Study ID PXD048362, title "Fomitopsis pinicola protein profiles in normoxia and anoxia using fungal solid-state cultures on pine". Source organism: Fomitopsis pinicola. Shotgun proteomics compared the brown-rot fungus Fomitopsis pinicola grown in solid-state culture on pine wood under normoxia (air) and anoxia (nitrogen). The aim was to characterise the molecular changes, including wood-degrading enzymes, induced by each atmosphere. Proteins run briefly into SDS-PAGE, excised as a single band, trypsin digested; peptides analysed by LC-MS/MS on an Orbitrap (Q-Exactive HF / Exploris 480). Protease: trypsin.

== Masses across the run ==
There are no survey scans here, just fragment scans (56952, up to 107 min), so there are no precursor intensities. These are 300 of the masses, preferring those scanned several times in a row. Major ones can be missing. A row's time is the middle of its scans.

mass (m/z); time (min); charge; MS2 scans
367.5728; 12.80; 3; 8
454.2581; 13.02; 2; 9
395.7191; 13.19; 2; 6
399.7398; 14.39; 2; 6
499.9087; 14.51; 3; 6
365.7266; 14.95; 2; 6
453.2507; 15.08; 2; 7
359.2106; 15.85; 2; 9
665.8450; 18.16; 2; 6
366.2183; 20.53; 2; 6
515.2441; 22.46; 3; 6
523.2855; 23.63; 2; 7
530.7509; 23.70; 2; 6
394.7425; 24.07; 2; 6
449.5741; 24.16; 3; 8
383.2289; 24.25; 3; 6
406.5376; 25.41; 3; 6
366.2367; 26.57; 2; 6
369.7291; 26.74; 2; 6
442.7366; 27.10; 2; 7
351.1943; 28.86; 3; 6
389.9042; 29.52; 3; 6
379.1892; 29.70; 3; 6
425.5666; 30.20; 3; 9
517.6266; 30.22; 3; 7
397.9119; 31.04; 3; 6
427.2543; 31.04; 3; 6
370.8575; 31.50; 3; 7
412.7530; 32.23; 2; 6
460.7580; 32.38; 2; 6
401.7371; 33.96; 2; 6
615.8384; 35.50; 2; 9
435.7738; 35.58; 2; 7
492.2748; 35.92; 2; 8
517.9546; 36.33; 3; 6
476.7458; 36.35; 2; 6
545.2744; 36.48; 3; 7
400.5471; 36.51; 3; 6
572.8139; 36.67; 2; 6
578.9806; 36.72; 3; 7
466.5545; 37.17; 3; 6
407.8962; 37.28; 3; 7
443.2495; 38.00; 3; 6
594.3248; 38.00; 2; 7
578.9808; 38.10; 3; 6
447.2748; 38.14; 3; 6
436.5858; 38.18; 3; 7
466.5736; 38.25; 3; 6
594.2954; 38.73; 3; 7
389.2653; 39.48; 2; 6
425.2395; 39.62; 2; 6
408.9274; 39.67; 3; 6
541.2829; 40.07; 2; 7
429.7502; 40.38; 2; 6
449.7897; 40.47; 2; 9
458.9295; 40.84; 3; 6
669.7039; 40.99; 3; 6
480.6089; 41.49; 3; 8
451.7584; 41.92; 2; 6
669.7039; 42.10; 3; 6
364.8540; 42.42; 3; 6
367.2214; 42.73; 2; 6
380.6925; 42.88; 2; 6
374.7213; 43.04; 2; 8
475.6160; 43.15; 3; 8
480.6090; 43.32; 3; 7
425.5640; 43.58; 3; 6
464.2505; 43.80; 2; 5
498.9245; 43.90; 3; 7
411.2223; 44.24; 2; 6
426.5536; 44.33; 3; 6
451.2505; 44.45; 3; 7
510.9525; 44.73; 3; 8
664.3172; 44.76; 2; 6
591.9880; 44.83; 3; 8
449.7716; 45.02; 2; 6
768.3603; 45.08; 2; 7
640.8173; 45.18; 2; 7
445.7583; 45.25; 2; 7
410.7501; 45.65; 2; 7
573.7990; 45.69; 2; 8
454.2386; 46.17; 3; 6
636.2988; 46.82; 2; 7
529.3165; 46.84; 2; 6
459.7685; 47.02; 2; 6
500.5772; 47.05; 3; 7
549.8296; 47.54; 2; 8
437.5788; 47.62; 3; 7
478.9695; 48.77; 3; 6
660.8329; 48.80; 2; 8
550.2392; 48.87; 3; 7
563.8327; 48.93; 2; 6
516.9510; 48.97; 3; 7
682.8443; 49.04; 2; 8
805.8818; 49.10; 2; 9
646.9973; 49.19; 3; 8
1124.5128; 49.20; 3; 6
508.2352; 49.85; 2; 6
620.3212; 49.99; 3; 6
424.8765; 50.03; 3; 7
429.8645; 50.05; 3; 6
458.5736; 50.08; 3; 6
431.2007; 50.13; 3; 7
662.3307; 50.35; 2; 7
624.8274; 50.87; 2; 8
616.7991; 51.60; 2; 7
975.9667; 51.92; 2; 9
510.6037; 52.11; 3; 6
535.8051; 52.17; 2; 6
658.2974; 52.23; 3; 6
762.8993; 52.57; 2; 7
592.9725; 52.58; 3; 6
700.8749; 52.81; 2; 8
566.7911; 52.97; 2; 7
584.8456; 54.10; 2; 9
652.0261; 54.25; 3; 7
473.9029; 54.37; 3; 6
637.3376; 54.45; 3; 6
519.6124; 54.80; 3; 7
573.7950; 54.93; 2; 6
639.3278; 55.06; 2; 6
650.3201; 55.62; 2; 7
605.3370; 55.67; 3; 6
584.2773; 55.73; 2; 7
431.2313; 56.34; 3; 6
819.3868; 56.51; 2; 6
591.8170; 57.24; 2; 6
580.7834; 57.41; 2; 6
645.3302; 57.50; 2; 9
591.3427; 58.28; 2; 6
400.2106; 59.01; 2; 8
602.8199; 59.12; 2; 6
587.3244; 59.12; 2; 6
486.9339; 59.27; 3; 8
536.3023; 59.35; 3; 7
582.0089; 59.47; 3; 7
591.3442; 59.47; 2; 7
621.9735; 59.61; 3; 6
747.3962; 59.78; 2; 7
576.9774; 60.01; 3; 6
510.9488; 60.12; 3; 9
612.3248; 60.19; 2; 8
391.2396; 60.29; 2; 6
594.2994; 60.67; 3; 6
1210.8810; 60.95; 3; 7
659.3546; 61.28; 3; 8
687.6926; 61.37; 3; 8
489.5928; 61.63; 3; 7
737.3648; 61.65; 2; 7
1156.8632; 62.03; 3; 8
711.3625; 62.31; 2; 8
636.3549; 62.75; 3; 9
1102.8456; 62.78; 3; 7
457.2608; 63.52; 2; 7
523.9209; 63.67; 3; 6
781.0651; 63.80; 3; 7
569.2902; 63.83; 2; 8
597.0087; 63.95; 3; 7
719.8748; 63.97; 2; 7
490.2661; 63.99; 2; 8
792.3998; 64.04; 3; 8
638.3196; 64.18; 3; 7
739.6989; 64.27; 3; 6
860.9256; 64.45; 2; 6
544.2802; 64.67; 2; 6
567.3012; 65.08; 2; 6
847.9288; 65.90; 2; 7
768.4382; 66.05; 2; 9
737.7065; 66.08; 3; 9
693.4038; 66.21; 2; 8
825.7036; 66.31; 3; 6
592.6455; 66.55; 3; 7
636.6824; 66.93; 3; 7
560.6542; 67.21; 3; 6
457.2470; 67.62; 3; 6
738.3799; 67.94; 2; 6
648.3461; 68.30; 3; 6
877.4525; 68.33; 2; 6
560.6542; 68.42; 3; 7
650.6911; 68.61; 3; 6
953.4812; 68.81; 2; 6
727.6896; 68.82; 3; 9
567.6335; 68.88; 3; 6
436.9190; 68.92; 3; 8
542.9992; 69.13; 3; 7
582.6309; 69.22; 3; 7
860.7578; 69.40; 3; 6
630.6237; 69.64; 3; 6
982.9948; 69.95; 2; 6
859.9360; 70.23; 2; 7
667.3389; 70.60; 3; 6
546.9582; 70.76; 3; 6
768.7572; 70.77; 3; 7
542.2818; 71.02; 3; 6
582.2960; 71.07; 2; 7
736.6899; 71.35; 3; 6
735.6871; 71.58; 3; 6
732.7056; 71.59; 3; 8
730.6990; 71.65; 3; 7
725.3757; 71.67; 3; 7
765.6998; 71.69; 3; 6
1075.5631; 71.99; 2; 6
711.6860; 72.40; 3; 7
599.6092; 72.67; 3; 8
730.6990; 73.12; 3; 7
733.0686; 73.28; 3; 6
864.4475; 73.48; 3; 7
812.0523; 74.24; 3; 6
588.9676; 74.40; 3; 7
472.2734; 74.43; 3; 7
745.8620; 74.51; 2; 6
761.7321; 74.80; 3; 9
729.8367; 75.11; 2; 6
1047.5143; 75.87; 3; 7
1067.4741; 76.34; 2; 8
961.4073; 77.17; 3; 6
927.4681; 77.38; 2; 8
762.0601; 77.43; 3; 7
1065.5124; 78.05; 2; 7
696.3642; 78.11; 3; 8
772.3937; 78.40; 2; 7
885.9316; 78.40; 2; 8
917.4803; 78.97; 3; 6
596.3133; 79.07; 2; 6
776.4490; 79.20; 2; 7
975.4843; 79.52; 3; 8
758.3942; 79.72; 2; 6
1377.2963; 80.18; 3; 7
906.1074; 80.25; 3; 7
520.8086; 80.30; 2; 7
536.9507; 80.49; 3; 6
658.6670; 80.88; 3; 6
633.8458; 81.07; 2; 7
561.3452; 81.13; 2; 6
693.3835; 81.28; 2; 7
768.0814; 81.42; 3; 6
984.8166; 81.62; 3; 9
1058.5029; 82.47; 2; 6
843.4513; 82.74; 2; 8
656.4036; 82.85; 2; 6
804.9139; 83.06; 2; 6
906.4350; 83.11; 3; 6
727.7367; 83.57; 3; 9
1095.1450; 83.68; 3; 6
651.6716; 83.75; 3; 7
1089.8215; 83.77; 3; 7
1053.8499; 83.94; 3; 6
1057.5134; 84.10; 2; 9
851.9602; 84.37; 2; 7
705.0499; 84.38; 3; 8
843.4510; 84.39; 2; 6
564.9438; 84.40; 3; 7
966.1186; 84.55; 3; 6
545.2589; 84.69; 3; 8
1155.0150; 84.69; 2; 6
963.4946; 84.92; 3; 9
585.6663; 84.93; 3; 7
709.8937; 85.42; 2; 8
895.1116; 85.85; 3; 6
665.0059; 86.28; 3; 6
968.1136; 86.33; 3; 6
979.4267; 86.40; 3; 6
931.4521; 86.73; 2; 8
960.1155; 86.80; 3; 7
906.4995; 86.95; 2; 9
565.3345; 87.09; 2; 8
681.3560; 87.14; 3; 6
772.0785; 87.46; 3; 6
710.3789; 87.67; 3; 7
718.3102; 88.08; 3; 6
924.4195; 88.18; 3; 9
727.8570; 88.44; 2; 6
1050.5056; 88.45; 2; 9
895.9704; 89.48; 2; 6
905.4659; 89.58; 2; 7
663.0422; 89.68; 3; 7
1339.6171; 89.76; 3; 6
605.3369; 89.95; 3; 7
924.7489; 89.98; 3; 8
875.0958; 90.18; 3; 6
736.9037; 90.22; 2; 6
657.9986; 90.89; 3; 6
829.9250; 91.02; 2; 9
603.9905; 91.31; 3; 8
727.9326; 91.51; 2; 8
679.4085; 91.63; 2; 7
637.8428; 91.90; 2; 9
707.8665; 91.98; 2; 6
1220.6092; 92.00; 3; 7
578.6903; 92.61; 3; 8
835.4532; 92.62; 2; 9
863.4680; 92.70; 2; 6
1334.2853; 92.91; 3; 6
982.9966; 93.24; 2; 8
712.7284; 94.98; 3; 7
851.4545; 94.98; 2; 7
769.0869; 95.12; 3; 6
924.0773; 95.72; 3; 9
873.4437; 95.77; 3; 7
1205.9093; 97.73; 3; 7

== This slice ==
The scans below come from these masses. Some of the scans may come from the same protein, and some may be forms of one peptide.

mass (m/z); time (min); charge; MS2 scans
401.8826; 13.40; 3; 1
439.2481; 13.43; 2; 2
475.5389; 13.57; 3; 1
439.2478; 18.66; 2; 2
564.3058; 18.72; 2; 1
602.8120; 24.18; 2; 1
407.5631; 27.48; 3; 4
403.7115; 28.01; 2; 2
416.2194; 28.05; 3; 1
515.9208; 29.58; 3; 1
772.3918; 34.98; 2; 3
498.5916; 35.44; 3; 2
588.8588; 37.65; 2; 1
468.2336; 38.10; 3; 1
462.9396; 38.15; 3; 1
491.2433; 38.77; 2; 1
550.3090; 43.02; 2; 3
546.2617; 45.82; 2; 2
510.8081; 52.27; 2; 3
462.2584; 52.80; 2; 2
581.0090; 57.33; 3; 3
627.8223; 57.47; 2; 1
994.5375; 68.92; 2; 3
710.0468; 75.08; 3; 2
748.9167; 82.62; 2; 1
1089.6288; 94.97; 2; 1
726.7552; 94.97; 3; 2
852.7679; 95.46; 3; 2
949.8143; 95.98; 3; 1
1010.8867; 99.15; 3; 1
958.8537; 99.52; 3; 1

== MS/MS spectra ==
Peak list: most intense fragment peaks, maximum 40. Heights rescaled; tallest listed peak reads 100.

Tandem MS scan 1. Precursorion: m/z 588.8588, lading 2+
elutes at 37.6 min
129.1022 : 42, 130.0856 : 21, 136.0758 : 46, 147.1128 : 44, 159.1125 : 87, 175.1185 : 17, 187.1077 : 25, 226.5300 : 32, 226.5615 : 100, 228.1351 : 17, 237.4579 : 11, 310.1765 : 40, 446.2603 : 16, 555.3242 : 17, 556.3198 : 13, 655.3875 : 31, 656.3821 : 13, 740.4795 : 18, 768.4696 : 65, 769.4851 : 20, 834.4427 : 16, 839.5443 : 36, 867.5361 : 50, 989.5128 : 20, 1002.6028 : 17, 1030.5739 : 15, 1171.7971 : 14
Fragment annotation: [(129.1022, "y1-H2O"), (130.0856, "y1-NH3"), (136.0758, "Y immonium"), (147.1128, "y1"), (310.1765, "y2"), (556.3198, "b6"), (655.3875, "b7"), (740.4795, "a8"), (768.4696, "b8"), (839.5443, "a9"), (867.5361, "b9"), (1002.6028, "y10-H2O")]
Peptide: RGLAGTVLVYK - almost certain
Protein: Dihydroxyacetone kinase (FOMPIDRAFT_1023465, S8FHL0, Fomitopsis schrenkii)

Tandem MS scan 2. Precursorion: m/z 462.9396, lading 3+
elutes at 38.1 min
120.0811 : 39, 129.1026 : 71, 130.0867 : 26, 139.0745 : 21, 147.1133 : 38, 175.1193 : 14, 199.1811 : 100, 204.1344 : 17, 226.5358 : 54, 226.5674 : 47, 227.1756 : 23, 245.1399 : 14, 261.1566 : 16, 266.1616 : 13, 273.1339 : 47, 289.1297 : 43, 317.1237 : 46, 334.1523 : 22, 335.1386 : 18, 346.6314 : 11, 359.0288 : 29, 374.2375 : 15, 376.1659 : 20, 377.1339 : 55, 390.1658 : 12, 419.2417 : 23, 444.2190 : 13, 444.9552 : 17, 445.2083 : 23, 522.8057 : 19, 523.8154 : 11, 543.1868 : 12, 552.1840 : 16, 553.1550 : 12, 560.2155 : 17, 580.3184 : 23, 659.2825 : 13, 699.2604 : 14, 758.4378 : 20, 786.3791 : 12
Fragment annotation: [(129.1026, "y1-H2O"), (130.0867, "y1-NH3"), (147.1133, "y1"), (199.1811, "a2"), (204.1344, "y2"), (227.1756, "b2"), (261.1566, "y3"), (374.2375, "y4"), (522.8057, "y11++"), (580.3184, "y12++"), (758.4378, "y8")]
Peptide: LLDGTKGEVVLGGK as its M+1 isotope - almost certain
Protein: Aldehyde dehydrogenase (FOMPIDRAFT_1023287, S8E8Q3, Fomitopsis schrenkii)

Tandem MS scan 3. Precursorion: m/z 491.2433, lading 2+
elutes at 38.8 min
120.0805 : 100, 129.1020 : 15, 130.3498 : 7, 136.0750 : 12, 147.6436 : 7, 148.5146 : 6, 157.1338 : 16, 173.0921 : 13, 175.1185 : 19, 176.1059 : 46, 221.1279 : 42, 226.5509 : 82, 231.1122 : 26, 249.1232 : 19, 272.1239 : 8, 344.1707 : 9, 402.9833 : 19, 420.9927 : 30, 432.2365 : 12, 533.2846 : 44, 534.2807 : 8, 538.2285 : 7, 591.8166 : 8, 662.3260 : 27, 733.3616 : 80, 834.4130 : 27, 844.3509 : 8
Fragment annotation: none made
Peptide: no confident match

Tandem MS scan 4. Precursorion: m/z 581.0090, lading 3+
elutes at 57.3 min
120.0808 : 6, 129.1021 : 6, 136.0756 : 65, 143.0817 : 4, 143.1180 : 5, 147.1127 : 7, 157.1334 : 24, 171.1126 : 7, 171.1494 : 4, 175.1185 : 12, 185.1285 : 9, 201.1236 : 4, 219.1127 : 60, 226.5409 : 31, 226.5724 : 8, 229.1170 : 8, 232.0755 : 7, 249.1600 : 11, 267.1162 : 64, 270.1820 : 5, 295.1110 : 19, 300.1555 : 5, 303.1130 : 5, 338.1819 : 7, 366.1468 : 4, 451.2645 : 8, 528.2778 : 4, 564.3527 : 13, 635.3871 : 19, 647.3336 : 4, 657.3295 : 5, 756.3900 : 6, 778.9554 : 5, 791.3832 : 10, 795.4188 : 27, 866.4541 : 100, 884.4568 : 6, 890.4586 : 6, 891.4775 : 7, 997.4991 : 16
Fragment annotation: [(129.1021, "y1-H2O"), (147.1127, "y1"), (157.1334, "a2"), (185.1285, "b2"), (300.1555, "b3"), (778.9554, "y14++")]
Peptide: AIDLVENEKGTVIIVK - about even
Protein: Dihydroxyacetone kinase (FOMPIDRAFT_1023465, S8FHL0, Fomitopsis schrenkii), if the peptide is right
Likely co-fragmented peptide: YMAC(cam)ALLYR [z=2] - y1 175.1185, b2 295.1110, y2 338.1819, b3 366.1468, y3 451.2645, y4 564.3527, y5 635.3871, y6 795.4188, y7 866.4541, y8 997.4991

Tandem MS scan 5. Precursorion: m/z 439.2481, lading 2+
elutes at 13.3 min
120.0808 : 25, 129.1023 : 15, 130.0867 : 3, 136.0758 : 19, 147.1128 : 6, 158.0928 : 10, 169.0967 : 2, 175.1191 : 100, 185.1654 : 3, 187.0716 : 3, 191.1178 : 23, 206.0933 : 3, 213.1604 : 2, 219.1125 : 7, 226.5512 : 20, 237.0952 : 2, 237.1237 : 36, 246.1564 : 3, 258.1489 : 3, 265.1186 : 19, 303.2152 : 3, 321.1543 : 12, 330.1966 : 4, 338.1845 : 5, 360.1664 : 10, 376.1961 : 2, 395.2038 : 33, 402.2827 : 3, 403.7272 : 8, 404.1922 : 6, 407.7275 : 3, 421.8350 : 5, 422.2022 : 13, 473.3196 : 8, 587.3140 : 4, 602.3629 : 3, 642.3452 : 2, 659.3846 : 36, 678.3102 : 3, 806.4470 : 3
Fragment annotation: [(120.0808, "F immonium"), (158.0928, "y1-NH3"), (175.1191, "y1"), (187.0716, "int(GE)"), (191.1178, "a2"), (219.1125, "b2"), (303.2152, "y2"), (330.1966, "y6++"), (402.2827, "y3"), (403.7272, "y7++"), (473.3196, "y4"), (602.3629, "y5"), (659.3846, "y6"), (806.4470, "y7")]
Peptide: AFGEAVKR - almost certain
Protein: Dihydroxyacetone kinase (FOMPIDRAFT_1023465, S8FHL0, Fomitopsis schrenkii)

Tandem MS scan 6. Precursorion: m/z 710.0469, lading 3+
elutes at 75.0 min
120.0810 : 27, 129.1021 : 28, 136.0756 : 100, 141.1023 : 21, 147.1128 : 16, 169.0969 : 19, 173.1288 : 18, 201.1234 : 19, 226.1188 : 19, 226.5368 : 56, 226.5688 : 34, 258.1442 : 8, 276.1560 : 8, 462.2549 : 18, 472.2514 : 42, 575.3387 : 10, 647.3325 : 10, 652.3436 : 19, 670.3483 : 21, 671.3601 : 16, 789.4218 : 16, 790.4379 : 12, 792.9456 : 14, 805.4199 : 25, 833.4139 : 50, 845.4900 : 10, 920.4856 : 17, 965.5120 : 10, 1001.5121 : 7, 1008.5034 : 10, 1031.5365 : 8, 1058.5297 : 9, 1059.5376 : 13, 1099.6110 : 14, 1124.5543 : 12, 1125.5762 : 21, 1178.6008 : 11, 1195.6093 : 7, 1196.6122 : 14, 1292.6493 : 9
Fragment annotation: [(129.1021, "y1-H2O"), (147.1128, "y1"), (173.1288, "a2"), (201.1234, "b2"), (1099.6110, "y12")]
Peptide: LSESQGADLKGAVEQAAAAALK - about even
Protein: Dihydroxyacetone kinase (FOMPIDRAFT_1023465, S8FHL0, Fomitopsis schrenkii), if the peptide is right
Likely co-fragmented peptide: VRTDPTYPAGFMDVISVEK [z=3] - y2 276.1560, y4 462.2549, b4 472.2514, y5 575.3387, b6 670.3483, b7 833.4139, b10 1058.5297, y11 1195.6093, y12 1292.6493

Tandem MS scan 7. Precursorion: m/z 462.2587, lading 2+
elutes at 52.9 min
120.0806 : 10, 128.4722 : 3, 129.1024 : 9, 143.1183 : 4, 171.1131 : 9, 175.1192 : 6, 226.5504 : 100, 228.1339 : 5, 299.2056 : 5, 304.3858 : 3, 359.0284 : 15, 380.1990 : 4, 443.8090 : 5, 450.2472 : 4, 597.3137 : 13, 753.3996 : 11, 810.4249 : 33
Fragment annotation: [(120.0806, "F immonium"), (143.1183, "a2"), (171.1131, "b2"), (175.1192, "y1"), (228.1339, "b3"), (450.2472, "y3"), (597.3137, "y4"), (753.3996, "y6"), (810.4249, "y7")]
Peptide: IGGVFFQR - almost certain
Protein: Aspartate aminotransferase (DAEQUDRAFT_719857, A0A165UBJ0, Daedalea quercina)

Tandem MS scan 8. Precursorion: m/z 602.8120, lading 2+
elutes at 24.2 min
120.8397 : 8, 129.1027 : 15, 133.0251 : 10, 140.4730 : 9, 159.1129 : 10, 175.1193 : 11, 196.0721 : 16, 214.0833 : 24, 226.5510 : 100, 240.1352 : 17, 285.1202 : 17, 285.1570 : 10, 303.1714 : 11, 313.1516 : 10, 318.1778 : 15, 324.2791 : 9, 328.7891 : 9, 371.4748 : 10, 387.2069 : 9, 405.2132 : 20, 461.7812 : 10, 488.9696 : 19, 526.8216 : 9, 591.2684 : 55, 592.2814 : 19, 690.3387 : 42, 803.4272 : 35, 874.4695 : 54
Fragment annotation: [(129.1027, "y1-H2O"), (214.0833, "b3-H2O"), (313.1516, "b4-H2O"), (318.1778, "y4"), (405.2132, "y5"), (591.2684, "y7"), (690.3387, "y8"), (803.4272, "y9"), (874.4695, "y10")]
Peptide: GSSVALVGESGGGK - highly likely
Protein: Uncharacterized protein (FOMPIDRAFT_1022756, S8FMQ8, Fomitopsis schrenkii)

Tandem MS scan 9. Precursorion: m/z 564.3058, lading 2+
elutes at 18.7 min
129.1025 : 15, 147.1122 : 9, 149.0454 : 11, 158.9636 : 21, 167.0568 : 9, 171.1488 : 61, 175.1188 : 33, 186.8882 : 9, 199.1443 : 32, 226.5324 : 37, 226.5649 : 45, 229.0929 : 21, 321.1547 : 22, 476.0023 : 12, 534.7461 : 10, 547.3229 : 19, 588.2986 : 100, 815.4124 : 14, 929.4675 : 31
Fragment annotation: [(129.1025, "y1-H2O"), (147.1122, "y1"), (171.1488, "a2"), (199.1443, "b2"), (229.0929, "int(NGG)"), (588.2986, "y5"), (815.4124, "y8"), (929.4675, "y9")]
Peptide: VVNGGIPENTK - highly likely
Protein: Aldehyde dehydrogenase (FOMPIDRAFT_1023287, S8E8Q3, Fomitopsis schrenkii)

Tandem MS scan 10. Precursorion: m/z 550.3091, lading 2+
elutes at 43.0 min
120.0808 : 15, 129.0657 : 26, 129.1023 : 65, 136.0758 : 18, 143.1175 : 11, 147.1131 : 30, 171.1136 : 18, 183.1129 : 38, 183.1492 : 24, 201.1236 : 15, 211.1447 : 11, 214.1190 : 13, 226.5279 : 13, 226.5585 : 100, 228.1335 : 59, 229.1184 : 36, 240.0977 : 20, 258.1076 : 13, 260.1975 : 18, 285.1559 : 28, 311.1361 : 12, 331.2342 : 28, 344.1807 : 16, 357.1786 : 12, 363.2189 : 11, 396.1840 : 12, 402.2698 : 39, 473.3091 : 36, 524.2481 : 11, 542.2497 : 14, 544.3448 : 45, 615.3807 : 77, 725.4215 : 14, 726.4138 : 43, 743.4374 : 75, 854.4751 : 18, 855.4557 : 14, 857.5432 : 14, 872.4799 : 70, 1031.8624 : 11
Fragment annotation: [(129.0657, "b2"), (129.1023, "y1-H2O"), (143.1175, "int(AV-CO)"), (147.1131, "y1"), (171.1136, "int(AV)"), (201.1236, "int(VE-CO)"), (214.1190, "int(AAA)"), (228.1335, "b3"), (229.1184, "int(VE)"), (240.0977, "int(EQ-H2O)"), (258.1076, "int(EQ)"), (260.1975, "y2"), (285.1559, "int(AAAA)"), (331.2342, "y3"), (357.1786, "b4"), (402.2698, "y4"), (473.3091, "y5"), (544.3448, "y6"), (615.3807, "y7"), (726.4138, "y8-NH3"), (743.4374, "y8"), (854.4751, "y9-H2O"), (855.4557, "y9-NH3"), (872.4799, "y9")]
Peptide: GAVEQAAAAALK - almost certain
Protein: Dihydroxyacetone kinase (FOMPIDRAFT_1023465, S8FHL0, Fomitopsis schrenkii)

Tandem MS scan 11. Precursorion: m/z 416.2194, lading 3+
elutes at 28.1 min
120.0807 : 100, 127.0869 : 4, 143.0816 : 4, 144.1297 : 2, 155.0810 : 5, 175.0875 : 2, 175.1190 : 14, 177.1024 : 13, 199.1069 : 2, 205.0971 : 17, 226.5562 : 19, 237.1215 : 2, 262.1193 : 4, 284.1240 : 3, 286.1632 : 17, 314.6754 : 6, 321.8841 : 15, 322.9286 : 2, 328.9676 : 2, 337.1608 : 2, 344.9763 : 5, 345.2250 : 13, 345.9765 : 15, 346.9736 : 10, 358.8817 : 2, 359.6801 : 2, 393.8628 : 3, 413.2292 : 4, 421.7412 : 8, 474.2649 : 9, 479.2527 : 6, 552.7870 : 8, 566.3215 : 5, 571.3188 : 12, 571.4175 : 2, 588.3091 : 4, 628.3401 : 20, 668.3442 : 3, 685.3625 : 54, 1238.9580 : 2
Fragment annotation: [(120.0807, "F immonium"), (143.0816, "b2"), (175.1190, "y1"), (413.2292, "y6-NH3++"), (421.7412, "y6++"), (479.2527, "y7++"), (552.7870, "y8++"), (588.3091, "y9++")]
Peptide: AAFDQFVHRR - highly likely
Protein: Aldehyde dehydrogenase (FOMPIDRAFT_1023287, S8E8Q3, Fomitopsis schrenkii)
Likely co-fragmented peptide: FGGPEGLR [z=2] - b2 205.0971, b3 262.1193, y3 345.2250, y4 474.2649, y5 571.3188, y6 628.3401, y7 685.3625

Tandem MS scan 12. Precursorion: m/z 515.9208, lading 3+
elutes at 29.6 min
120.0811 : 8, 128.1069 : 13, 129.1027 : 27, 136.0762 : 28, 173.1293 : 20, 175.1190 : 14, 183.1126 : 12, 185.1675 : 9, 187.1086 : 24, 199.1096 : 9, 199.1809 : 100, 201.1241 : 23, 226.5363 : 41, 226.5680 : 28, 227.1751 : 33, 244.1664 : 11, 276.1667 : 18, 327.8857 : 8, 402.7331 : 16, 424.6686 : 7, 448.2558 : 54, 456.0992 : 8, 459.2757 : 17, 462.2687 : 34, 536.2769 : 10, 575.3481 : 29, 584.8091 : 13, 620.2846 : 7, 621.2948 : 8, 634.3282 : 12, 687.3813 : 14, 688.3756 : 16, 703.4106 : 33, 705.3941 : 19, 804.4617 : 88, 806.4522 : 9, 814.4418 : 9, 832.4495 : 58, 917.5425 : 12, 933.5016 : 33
Fragment annotation: none made
Peptide: unidentified

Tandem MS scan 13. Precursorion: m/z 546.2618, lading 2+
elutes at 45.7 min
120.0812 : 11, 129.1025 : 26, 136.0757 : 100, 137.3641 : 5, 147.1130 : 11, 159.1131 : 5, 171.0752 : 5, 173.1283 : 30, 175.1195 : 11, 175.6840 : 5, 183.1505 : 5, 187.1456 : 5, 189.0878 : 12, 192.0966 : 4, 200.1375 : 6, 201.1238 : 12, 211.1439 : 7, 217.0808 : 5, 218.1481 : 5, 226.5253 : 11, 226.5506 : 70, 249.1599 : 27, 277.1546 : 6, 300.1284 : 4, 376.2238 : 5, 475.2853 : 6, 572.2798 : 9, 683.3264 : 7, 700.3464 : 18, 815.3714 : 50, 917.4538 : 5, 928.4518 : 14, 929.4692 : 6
Fragment annotation: [(120.0812, "F immonium"), (136.0757, "Y immonium"), (175.1195, "y1"), (249.1599, "a2"), (277.1546, "b2"), (572.2798, "y4"), (700.3464, "y5"), (815.3714, "y6"), (928.4518, "y7")]
Peptide: YLDQSFYR - almost certain
Protein: Aldehyde dehydrogenase (FOMPIDRAFT_1023287, S8E8Q3, Fomitopsis schrenkii)

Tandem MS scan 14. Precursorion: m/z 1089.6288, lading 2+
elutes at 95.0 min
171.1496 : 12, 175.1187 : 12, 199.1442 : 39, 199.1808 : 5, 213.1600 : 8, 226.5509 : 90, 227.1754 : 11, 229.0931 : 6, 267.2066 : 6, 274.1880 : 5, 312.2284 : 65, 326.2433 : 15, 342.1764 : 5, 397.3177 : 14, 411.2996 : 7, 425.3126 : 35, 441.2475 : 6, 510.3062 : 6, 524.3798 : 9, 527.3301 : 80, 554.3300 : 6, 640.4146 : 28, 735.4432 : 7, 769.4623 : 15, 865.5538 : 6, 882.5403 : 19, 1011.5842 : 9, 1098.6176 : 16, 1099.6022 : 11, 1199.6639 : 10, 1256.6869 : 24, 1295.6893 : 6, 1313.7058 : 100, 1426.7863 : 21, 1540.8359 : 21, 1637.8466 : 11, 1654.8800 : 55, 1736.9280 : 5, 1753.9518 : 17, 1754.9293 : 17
Fragment annotation: [(171.1496, "a2"), (175.1187, "y1"), (199.1442, "b2"), (199.1808, "int(LL-CO)"), (213.1600, "int(VL)"), (227.1754, "int(LL)"), (229.0931, "int(NN)"), (274.1880, "y2"), (312.2284, "b3"), (326.2433, "int(VLL)"), (342.1764, "int(NNL)"), (397.3177, "a4"), (425.3126, "b4"), (441.2475, "int(LVNN)"), (510.3062, "y5-NH3"), (524.3798, "b5"), (527.3301, "y5"), (640.4146, "y6"), (735.4432, "b7-NH3"), (769.4623, "y7"), (865.5538, "b8"), (882.5403, "y8"), (1011.5842, "y9"), (1098.6176, "y10"), (1199.6639, "y11"), (1256.6869, "y12"), (1295.6893, "y13-H2O"), (1313.7058, "y13"), (1426.7863, "y14"), (1540.8359, "y15"), (1637.8466, "y16-NH3"), (1654.8800, "y16"), (1736.9280, "y17-NH3"), (1753.9518, "y17")]
Peptide: VVLLVNNLGGTSELELPGVVR - almost certain
Protein: Dihydroxyacetone kinase (FOMPIDRAFT_1023465, S8FHL0, Fomitopsis schrenkii)

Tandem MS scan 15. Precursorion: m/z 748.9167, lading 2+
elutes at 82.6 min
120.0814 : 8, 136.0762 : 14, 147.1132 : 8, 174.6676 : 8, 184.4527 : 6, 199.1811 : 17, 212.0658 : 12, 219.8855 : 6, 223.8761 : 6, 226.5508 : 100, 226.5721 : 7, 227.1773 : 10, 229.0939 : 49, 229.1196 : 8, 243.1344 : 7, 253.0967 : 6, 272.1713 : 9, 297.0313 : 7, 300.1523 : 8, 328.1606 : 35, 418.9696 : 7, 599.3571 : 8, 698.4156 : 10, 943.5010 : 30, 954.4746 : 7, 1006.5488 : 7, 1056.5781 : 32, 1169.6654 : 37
Fragment annotation: [(212.0658, "b2-NH3"), (229.0939, "b2"), (229.1196, "int(VE)"), (272.1713, "y2"), (328.1606, "b3"), (599.3571, "y5"), (698.4156, "y6"), (943.5010, "y8"), (1056.5781, "y9"), (1169.6654, "y10")]
Peptide: NNVILNMVVEVPR - almost certain
Protein: Inorganic pyrophosphatase (FOMPIDRAFT_90256, S8FTS9, Fomitopsis schrenkii)

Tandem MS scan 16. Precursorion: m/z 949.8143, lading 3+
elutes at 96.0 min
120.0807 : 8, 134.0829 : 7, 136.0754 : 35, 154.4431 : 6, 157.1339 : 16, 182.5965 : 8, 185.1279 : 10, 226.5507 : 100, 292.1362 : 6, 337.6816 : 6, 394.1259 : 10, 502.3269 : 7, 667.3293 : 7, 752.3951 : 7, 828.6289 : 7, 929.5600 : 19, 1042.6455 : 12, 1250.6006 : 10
Fragment annotation: [(136.0754, "Y immonium"), (157.1339, "a2"), (185.1279, "b2"), (502.3269, "y4"), (929.5600, "y8"), (1042.6455, "y9"), (1250.6006, "y23++")]
Peptide: ALYDDLGRAPDESDGTELNSLILEIK - about even
Protein: Aldehyde dehydrogenase (FOMPIDRAFT_1023287, S8E8Q3, Fomitopsis schrenkii), if the peptide is right

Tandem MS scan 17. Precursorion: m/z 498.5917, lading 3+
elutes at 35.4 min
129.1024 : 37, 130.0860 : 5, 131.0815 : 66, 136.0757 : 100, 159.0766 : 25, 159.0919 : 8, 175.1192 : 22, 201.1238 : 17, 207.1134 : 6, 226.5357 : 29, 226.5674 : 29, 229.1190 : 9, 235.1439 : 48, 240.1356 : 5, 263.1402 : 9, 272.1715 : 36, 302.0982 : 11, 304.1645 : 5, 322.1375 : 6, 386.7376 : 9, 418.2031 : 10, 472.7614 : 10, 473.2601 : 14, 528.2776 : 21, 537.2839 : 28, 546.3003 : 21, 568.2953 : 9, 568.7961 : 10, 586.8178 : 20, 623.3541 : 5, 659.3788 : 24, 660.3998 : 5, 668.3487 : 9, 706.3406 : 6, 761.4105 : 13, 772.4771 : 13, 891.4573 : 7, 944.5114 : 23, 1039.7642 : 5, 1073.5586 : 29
Fragment annotation: [(131.0815, "a2"), (136.0757, "Y immonium"), (159.0766, "b2"), (175.1192, "y1"), (201.1238, "int(VE-CO)"), (229.1190, "int(VE)"), (235.1439, "int(YV-CO)"), (263.1402, "int(YV)"), (302.0982, "int(EGD)"), (304.1645, "y2"), (322.1375, "b3"), (386.7376, "y6++"), (418.2031, "y3"), (472.7614, "y8++"), (528.2776, "y9-H2O++"), (537.2839, "y9++"), (546.3003, "y4"), (586.8178, "y10++"), (659.3788, "y5"), (668.3487, "y11++"), (944.5114, "y8"), (1073.5586, "y9")]
Peptide: SAYVEGDILKNER - almost certain
Protein: Dihydroxyacetone kinase (FOMPIDRAFT_1023465, S8FHL0, Fomitopsis schrenkii)

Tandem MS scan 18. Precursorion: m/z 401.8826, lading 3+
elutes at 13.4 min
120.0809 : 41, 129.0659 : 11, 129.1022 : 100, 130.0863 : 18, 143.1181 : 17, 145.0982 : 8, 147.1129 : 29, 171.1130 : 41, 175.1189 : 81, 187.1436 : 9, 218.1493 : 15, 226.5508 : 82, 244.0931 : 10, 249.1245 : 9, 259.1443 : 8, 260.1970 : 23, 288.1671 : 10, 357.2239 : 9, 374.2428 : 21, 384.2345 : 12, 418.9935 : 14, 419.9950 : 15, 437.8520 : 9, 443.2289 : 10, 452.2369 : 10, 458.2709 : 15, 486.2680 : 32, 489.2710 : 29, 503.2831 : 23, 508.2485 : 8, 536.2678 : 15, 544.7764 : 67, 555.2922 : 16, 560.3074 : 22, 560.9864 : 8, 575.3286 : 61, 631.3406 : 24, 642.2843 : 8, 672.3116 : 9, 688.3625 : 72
Fragment annotation: [(129.1022, "y1-H2O"), (130.0863, "y1-NH3"), (147.1129, "y1"), (260.1970, "y2"), (357.2239, "b3"), (458.2709, "a4"), (486.2680, "b4"), (503.2831, "y5"), (555.2922, "b5-H2O"), (631.3406, "y6")]
Peptide: RLSESQGADLK - almost certain
Protein: Dihydroxyacetone kinase (FOMPIDRAFT_1023465, S8FHL0, Fomitopsis schrenkii)

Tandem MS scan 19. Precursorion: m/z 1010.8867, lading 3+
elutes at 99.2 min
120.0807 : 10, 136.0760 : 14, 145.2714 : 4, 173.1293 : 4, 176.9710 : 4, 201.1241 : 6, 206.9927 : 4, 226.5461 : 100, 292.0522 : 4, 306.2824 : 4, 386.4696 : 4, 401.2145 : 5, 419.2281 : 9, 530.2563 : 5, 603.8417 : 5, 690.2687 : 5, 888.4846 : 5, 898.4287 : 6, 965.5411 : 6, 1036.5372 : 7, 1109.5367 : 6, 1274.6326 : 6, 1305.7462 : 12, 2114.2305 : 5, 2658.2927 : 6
Fragment annotation: [(120.0807, "b2-NH3++"), (401.2145, "y3"), (603.8417, "b11++"), (965.5411, "b9"), (1274.6326, "y11"), (1305.7462, "b12")]
Peptide: RVSPIPSLDQLVPQLLELLTNTSDPER - about even
Protein: Dihydroxyacetone kinase (FOMPIDRAFT_1023465, S8FHL0, Fomitopsis schrenkii), if the peptide is right

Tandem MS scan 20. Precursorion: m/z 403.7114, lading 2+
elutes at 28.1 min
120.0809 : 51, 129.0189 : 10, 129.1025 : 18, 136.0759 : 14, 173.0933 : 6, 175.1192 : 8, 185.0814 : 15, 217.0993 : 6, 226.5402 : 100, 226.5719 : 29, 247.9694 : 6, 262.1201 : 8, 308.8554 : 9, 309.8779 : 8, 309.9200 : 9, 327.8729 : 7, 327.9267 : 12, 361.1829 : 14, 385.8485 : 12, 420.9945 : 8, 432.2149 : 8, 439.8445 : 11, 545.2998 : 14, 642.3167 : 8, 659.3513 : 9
Fragment annotation: [(120.0809, "F immonium"), (175.1192, "y1"), (361.1829, "y3"), (432.2149, "y4"), (642.3167, "y7-NH3"), (659.3513, "y7")]
Peptide: FAVGAADR - more likely than not
Protein: Uncharacterized protein (DAEQUDRAFT_554927, A0A165T585, Daedalea quercina), if the peptide is right

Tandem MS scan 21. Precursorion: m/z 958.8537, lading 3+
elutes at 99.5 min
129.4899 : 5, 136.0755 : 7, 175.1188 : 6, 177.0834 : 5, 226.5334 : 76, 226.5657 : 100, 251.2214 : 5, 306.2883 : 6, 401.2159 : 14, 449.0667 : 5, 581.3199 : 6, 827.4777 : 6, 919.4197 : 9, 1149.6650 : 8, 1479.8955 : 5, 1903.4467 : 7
Fragment annotation: [(175.1188, "y1"), (401.2159, "y3"), (581.3199, "b6"), (919.4197, "y8"), (1149.6650, "b11")]
Peptide: VSPIPSLDQLVPQLLELLTNTSDPER - about even
Protein: Dihydroxyacetone kinase (FOMPIDRAFT_1023465, S8FHL0, Fomitopsis schrenkii), if the peptide is right

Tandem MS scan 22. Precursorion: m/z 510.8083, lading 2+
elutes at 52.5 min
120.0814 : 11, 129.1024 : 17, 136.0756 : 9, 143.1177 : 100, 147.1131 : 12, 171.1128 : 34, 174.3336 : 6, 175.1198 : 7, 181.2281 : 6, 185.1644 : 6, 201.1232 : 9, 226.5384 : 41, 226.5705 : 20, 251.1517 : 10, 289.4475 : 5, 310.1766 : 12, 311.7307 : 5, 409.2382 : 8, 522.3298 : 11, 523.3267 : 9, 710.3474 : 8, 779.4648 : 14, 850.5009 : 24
Fragment annotation: [(129.1024, "y1-H2O"), (136.0756, "Y immonium"), (143.1177, "a2"), (147.1131, "y1"), (171.1128, "b2"), (201.1232, "int(TV)"), (310.1766, "y2"), (522.3298, "y4"), (779.4648, "y7"), (850.5009, "y8")]
Peptide: GLAGTVLVYK - almost certain
Protein: Dihydroxyacetone kinase (FOMPIDRAFT_1023465, S8FHL0, Fomitopsis schrenkii)

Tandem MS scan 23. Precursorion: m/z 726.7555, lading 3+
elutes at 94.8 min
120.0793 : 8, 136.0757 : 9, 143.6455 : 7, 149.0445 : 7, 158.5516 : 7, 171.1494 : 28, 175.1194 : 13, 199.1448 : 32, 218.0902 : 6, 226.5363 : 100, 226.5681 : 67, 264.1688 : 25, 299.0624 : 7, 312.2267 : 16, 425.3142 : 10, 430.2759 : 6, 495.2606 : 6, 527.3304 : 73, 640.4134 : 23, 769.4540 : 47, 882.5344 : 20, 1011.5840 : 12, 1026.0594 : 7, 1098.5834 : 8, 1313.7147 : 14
The same neutral mass as scan 14, in a different charge state and at about the same time. Shared peaks include scan 14's b4, y1, y5, y6, y7, y8, y9 and y13.
Fragment annotation: [(171.1494, "a2"), (175.1194, "y1"), (199.1448, "b2"), (264.1688, "y5++"), (312.2267, "b3"), (425.3142, "b4"), (430.2759, "y4"), (527.3304, "y5"), (640.4134, "y6"), (769.4540, "y7"), (882.5344, "y8"), (1011.5840, "y9"), (1313.7147, "y13")]
Peptide: VVLLVNNLGGTSELELPGVVR - almost certain
Protein: Dihydroxyacetone kinase (FOMPIDRAFT_1023465, S8FHL0, Fomitopsis schrenkii)

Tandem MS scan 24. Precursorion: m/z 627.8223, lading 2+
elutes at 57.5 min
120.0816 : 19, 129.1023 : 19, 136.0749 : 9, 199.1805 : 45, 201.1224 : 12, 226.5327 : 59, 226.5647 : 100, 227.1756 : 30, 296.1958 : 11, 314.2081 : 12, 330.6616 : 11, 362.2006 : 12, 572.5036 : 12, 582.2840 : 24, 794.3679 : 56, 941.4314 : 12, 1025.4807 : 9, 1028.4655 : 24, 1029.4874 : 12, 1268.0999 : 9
Fragment annotation: [(120.0816, "F immonium"), (129.1023, "y1-H2O"), (136.0749, "Y immonium"), (199.1805, "a2"), (201.1224, "int(IS)"), (227.1756, "b2"), (296.1958, "b3-H2O"), (314.2081, "b3"), (362.2006, "y3"), (582.2840, "y5"), (794.3679, "y7"), (941.4314, "y8"), (1028.4655, "y9")]
Peptide: IISFPDGYNTK - almost certain
Protein: Uncharacterized protein (FOMPIDRAFT_1022756, S8FMQ8, Fomitopsis schrenkii)

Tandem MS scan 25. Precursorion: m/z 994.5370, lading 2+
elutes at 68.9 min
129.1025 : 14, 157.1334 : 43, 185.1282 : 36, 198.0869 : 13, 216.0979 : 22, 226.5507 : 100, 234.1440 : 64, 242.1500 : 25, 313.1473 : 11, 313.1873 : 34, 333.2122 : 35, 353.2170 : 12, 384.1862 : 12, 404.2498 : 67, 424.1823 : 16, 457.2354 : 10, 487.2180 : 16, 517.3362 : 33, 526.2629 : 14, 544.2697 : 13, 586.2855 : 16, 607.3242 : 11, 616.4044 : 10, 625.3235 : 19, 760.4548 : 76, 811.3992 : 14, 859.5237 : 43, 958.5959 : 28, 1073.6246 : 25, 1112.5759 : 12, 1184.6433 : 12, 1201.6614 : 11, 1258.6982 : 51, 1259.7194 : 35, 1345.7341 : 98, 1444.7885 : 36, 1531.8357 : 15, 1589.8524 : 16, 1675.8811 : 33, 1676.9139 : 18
Fragment annotation: [(129.1025, "y1-H2O"), (157.1334, "a2"), (185.1282, "b2"), (198.0869, "int(QS-H2O)"), (216.0979, "int(QS)"), (234.1440, "y2"), (242.1500, "int(LQ)"), (313.1873, "b3"), (333.2122, "y3"), (404.2498, "y4"), (457.2354, "b5"), (517.3362, "y5"), (526.2629, "b6-H2O"), (544.2697, "b6"), (616.4044, "y6"), (625.3235, "b7-H2O"), (760.4548, "y8"), (859.5237, "y9"), (958.5959, "y10"), (1073.6246, "y11"), (1184.6433, "y12-NH3"), (1201.6614, "y12"), (1258.6982, "y13"), (1345.7341, "y14"), (1444.7885, "y15"), (1531.8357, "y16"), (1675.8811, "y18")]
Peptide: ALQSGSVSGQDVVGSVIAVSK - almost certain
Protein: Dihydroxyacetone kinase (FOMPIDRAFT_1023465, S8FHL0, Fomitopsis schrenkii)

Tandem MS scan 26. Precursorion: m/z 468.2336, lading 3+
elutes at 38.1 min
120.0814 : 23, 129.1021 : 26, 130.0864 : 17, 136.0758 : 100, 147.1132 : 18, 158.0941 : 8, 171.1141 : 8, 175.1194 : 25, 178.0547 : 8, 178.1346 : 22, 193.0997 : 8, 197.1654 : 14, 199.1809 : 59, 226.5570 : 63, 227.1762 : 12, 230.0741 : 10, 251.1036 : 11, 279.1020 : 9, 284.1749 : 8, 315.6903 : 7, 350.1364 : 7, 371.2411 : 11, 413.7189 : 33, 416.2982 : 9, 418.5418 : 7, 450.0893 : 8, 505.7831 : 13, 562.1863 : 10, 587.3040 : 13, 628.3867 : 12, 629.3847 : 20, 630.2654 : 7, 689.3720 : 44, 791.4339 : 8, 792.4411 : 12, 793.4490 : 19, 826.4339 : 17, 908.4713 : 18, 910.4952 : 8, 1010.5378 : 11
Fragment annotation: [(120.0814, "F immonium"), (136.0758, "Y immonium"), (158.0941, "y1-NH3"), (175.1194, "y1"), (230.0741, "b3"), (350.1364, "int(DYA)"), (371.2411, "y3"), (413.7189, "y8++"), (505.7831, "y10++"), (587.3040, "y11++"), (689.3720, "y7"), (826.4339, "y8"), (1010.5378, "y10")]
Peptide: GGDYAIHGGGFPVR - highly likely
Protein: DUF967 domain protein (FOMPIDRAFT_1131654, S8DXN3, Fomitopsis schrenkii)

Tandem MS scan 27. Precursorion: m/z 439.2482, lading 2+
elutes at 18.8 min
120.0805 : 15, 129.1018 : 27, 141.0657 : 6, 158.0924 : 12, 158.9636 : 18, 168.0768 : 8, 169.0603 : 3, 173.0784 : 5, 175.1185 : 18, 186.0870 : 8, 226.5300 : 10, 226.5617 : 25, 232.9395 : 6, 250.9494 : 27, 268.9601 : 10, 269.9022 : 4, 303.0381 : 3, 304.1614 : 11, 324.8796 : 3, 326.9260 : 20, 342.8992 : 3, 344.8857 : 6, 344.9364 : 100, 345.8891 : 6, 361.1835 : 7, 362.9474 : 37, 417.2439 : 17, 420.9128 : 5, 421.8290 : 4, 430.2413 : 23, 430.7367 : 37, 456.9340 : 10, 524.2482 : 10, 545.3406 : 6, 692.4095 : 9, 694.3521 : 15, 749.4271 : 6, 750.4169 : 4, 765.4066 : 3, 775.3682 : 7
Fragment annotation: [(120.0805, "F immonium"), (158.0924, "a2"), (168.0768, "b2-H2O"), (169.0603, "b2-NH3"), (175.1185, "y1"), (186.0870, "b2"), (304.1614, "y2"), (417.2439, "y3"), (430.2413, "p-H2O++"), (430.7367, "p-NH3++"), (545.3406, "y4"), (692.4095, "y5"), (749.4271, "y6")]
Peptide: QGFKIER - almost certain
Protein: Dihydroxyacetone kinase (FOMPIDRAFT_1023465, S8FHL0, Fomitopsis schrenkii)

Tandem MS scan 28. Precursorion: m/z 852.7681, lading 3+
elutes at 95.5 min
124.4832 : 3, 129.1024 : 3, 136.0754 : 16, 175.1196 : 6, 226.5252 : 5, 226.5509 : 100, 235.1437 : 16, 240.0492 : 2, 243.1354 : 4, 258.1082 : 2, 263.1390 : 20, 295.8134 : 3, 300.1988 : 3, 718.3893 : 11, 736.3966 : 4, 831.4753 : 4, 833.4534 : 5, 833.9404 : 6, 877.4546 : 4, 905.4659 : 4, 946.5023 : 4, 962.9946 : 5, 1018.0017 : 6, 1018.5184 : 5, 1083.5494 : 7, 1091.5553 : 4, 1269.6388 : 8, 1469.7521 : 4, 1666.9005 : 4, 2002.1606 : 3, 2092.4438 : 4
Fragment annotation: [(136.0754, "Y immonium"), (175.1196, "y1"), (235.1437, "a2"), (243.1354, "int(IE)"), (258.1082, "int(EQ)"), (263.1390, "b2"), (718.3893, "y6"), (831.4753, "y7"), (833.4534, "y14++"), (905.4659, "y16++"), (946.5023, "y8"), (1018.0017, "y18-NH3++"), (1083.5494, "y9"), (1269.6388, "y10"), (1469.7521, "y12")]
Peptide: VYIEQNGSPVSIWHDIPLFADR - highly likely
Protein: Inorganic pyrophosphatase (FOMPIDRAFT_90256, S8FTS9, Fomitopsis schrenkii)

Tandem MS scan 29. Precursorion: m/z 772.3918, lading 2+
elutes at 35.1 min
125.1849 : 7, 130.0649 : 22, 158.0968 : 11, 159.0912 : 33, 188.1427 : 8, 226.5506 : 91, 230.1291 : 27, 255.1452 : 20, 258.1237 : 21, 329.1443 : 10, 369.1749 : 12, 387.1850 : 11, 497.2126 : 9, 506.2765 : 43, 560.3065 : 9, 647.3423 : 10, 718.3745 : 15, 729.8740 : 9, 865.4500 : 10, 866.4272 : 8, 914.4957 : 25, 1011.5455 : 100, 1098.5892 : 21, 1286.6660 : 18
Fragment annotation: [(159.0912, "W immonium"), (230.1291, "a2"), (258.1237, "b2"), (506.2765, "y10++"), (560.3065, "y5"), (647.3423, "y6"), (718.3745, "y7"), (914.4957, "y9"), (1011.5455, "y10"), (1098.5892, "y11"), (1286.6660, "y13")]
Peptide: WASTSPPVASGEQVK - almost certain
Protein: Dihydroxyacetone kinase (FOMPIDRAFT_1023465, S8FHL0, Fomitopsis schrenkii)

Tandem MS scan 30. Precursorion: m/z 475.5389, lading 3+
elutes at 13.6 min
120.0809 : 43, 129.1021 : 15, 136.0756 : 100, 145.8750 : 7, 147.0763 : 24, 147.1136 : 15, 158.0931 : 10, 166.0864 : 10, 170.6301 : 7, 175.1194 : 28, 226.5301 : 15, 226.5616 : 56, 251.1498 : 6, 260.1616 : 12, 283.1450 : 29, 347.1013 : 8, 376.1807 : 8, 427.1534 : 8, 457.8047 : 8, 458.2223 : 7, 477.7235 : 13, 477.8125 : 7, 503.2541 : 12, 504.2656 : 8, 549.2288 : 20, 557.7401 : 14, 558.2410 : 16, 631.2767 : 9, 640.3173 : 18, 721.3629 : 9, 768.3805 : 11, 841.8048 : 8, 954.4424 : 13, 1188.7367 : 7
Fragment annotation: [(120.0809, "F immonium"), (136.0756, "Y immonium"), (158.0931, "y1-NH3"), (175.1194, "y1"), (283.1450, "a2"), (347.1013, "int(C(cam)GE)"), (376.1807, "y6-NH3++"), (477.7235, "y8++"), (503.2541, "y4"), (549.2288, "y9-NH3++"), (557.7401, "y9++"), (558.2410, "y9++ isotope"), (631.2767, "y10++"), (640.3173, "y5"), (768.3805, "y6"), (954.4424, "y8")]
Peptide: YFC(cam)GEQHEAQR - almost certain
Protein: Uncharacterized protein (FOMPIDRAFT_1022756, S8FMQ8, Fomitopsis schrenkii)

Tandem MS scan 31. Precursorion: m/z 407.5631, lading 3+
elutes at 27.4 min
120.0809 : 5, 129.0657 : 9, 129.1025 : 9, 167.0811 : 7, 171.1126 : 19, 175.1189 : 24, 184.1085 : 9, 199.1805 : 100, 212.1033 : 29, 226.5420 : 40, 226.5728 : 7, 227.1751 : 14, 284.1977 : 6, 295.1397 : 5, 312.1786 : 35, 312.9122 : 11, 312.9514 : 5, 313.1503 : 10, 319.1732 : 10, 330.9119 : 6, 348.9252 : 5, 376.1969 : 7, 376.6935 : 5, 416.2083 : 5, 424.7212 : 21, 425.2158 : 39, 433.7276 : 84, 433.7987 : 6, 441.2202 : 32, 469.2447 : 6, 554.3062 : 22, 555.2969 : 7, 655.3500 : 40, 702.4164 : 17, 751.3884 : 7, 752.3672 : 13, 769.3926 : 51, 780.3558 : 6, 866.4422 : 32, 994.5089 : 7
Fragment annotation: [(129.0657, "int(GA)"), (171.1126, "int(IG)"), (175.1189, "y1"), (184.1085, "int(PN-CO)"), (199.1805, "a2"), (212.1033, "int(PN)"), (227.1751, "b2"), (284.1977, "b3"), (295.1397, "int(PNT-H2O)"), (312.1786, "y2"), (313.1503, "int(PNT)"), (319.1732, "y5-H2O++"), (376.1969, "y6-H2O++"), (376.6935, "y6-NH3++"), (424.7212, "y7-H2O++"), (425.2158, "y7-NH3++"), (433.7276, "y7++"), (441.2202, "y3"), (469.2447, "y8++"), (554.3062, "y4"), (655.3500, "y5"), (751.3884, "y6-H2O"), (752.3672, "y6-NH3"), (769.3926, "y6"), (866.4422, "y7"), (994.5089, "y9")]
Peptide: LIGAPNTLEHR - almost certain
Protein: Inorganic pyrophosphatase (FOMPIDRAFT_90256, S8FTS9, Fomitopsis schrenkii)

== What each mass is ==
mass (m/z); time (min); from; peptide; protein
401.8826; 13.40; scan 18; RLSESQGADLK; Dihydroxyacetone kinase (S8FHL0)
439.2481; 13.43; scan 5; AFGEAVKR; Dihydroxyacetone kinase (S8FHL0)
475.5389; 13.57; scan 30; YFC(cam)GEQHEAQR; Uncharacterized protein (S8FMQ8)
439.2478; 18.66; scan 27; QGFKIER; Dihydroxyacetone kinase (S8FHL0)
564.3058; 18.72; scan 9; VVNGGIPENTK; Aldehyde dehydrogenase (S8E8Q3)
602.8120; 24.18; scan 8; GSSVALVGESGGGK; Uncharacterized protein (S8FMQ8)
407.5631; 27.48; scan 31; LIGAPNTLEHR; Inorganic pyrophosphatase (S8FTS9)
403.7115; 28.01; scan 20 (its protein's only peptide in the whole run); FAVGAADR (uncertain); Uncharacterized protein (A0A165T585), if the peptide is right (rests on one peptide)
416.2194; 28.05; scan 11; AAFDQFVHRR; Aldehyde dehydrogenase (S8E8Q3)
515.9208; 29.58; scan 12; unknown; -
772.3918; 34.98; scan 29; WASTSPPVASGEQVK; Dihydroxyacetone kinase (S8FHL0)
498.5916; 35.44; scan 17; SAYVEGDILKNER; Dihydroxyacetone kinase (S8FHL0)
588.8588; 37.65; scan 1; RGLAGTVLVYK; Dihydroxyacetone kinase (S8FHL0)
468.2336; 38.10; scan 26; GGDYAIHGGGFPVR; DUF967 domain protein (S8DXN3)
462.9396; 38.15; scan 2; LLDGTKGEVVLGGK as its M+1 isotope; Aldehyde dehydrogenase (S8E8Q3)
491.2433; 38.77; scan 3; unknown; -
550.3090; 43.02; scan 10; GAVEQAAAAALK; Dihydroxyacetone kinase (S8FHL0)
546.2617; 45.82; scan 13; YLDQSFYR; Aldehyde dehydrogenase (S8E8Q3)
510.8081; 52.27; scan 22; GLAGTVLVYK; Dihydroxyacetone kinase (S8FHL0)
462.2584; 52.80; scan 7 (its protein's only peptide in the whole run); IGGVFFQR; Aspartate aminotransferase (A0A165UBJ0) (rests on one peptide)
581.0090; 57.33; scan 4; AIDLVENEKGTVIIVK (uncertain); Dihydroxyacetone kinase (S8FHL0), if the peptide is right
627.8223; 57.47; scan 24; IISFPDGYNTK; Uncharacterized protein (S8FMQ8)
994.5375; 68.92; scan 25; ALQSGSVSGQDVVGSVIAVSK; Dihydroxyacetone kinase (S8FHL0)
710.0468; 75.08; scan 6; LSESQGADLKGAVEQAAAAALK (uncertain); Dihydroxyacetone kinase (S8FHL0), if the peptide is right
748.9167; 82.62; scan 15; NNVILNMVVEVPR; Inorganic pyrophosphatase (S8FTS9)
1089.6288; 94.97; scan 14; VVLLVNNLGGTSELELPGVVR; Dihydroxyacetone kinase (S8FHL0)
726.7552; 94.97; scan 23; VVLLVNNLGGTSELELPGVVR; Dihydroxyacetone kinase (S8FHL0)
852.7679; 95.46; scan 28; VYIEQNGSPVSIWHDIPLFADR; Inorganic pyrophosphatase (S8FTS9)
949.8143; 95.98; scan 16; ALYDDLGRAPDESDGTELNSLILEIK (uncertain); Aldehyde dehydrogenase (S8E8Q3), if the peptide is right
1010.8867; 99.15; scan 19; RVSPIPSLDQLVPQLLELLTNTSDPER (uncertain); Dihydroxyacetone kinase (S8FHL0), if the peptide is right
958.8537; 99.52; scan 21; VSPIPSLDQLVPQLLELLTNTSDPER (uncertain); Dihydroxyacetone kinase (S8FHL0), if the peptide is right

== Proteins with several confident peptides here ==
- Scans 1, 5, 10, 14, 17, 18, 22, 23, 25, 27 and 29: 10 peptides of Dihydroxyacetone kinase (FOMPIDRAFT_1023465, S8FHL0, Fomitopsis schrenkii). These scans cover residues 156-166, 270-290, 299-305, 356-370, 392-399, 437-457, 531-553 and 564-576 of its 596 residues. Scans 4, 6, 19 and 21 may belong here too.
- Scans 2, 9, 11 and 13: 4 peptides of Aldehyde dehydrogenase (FOMPIDRAFT_1023287, S8E8Q3, Fomitopsis schrenkii). These scans cover residues 166-184, 307-320 and 429-438 of its 477 residues. Scan 16 may belong here too.
- Scans 8, 24 and 30: 3 peptides of Uncharacterized protein (FOMPIDRAFT_1022756, S8FMQ8, Fomitopsis schrenkii). These scans cover residues 492-502, 643-656 and 738-748 of its 1127 residues.
- Scans 15, 28 and 31: 3 peptides of Inorganic pyrophosphatase (FOMPIDRAFT_90256, S8FTS9, Fomitopsis schrenkii). These scans cover residues 9-54 of its 296 residues.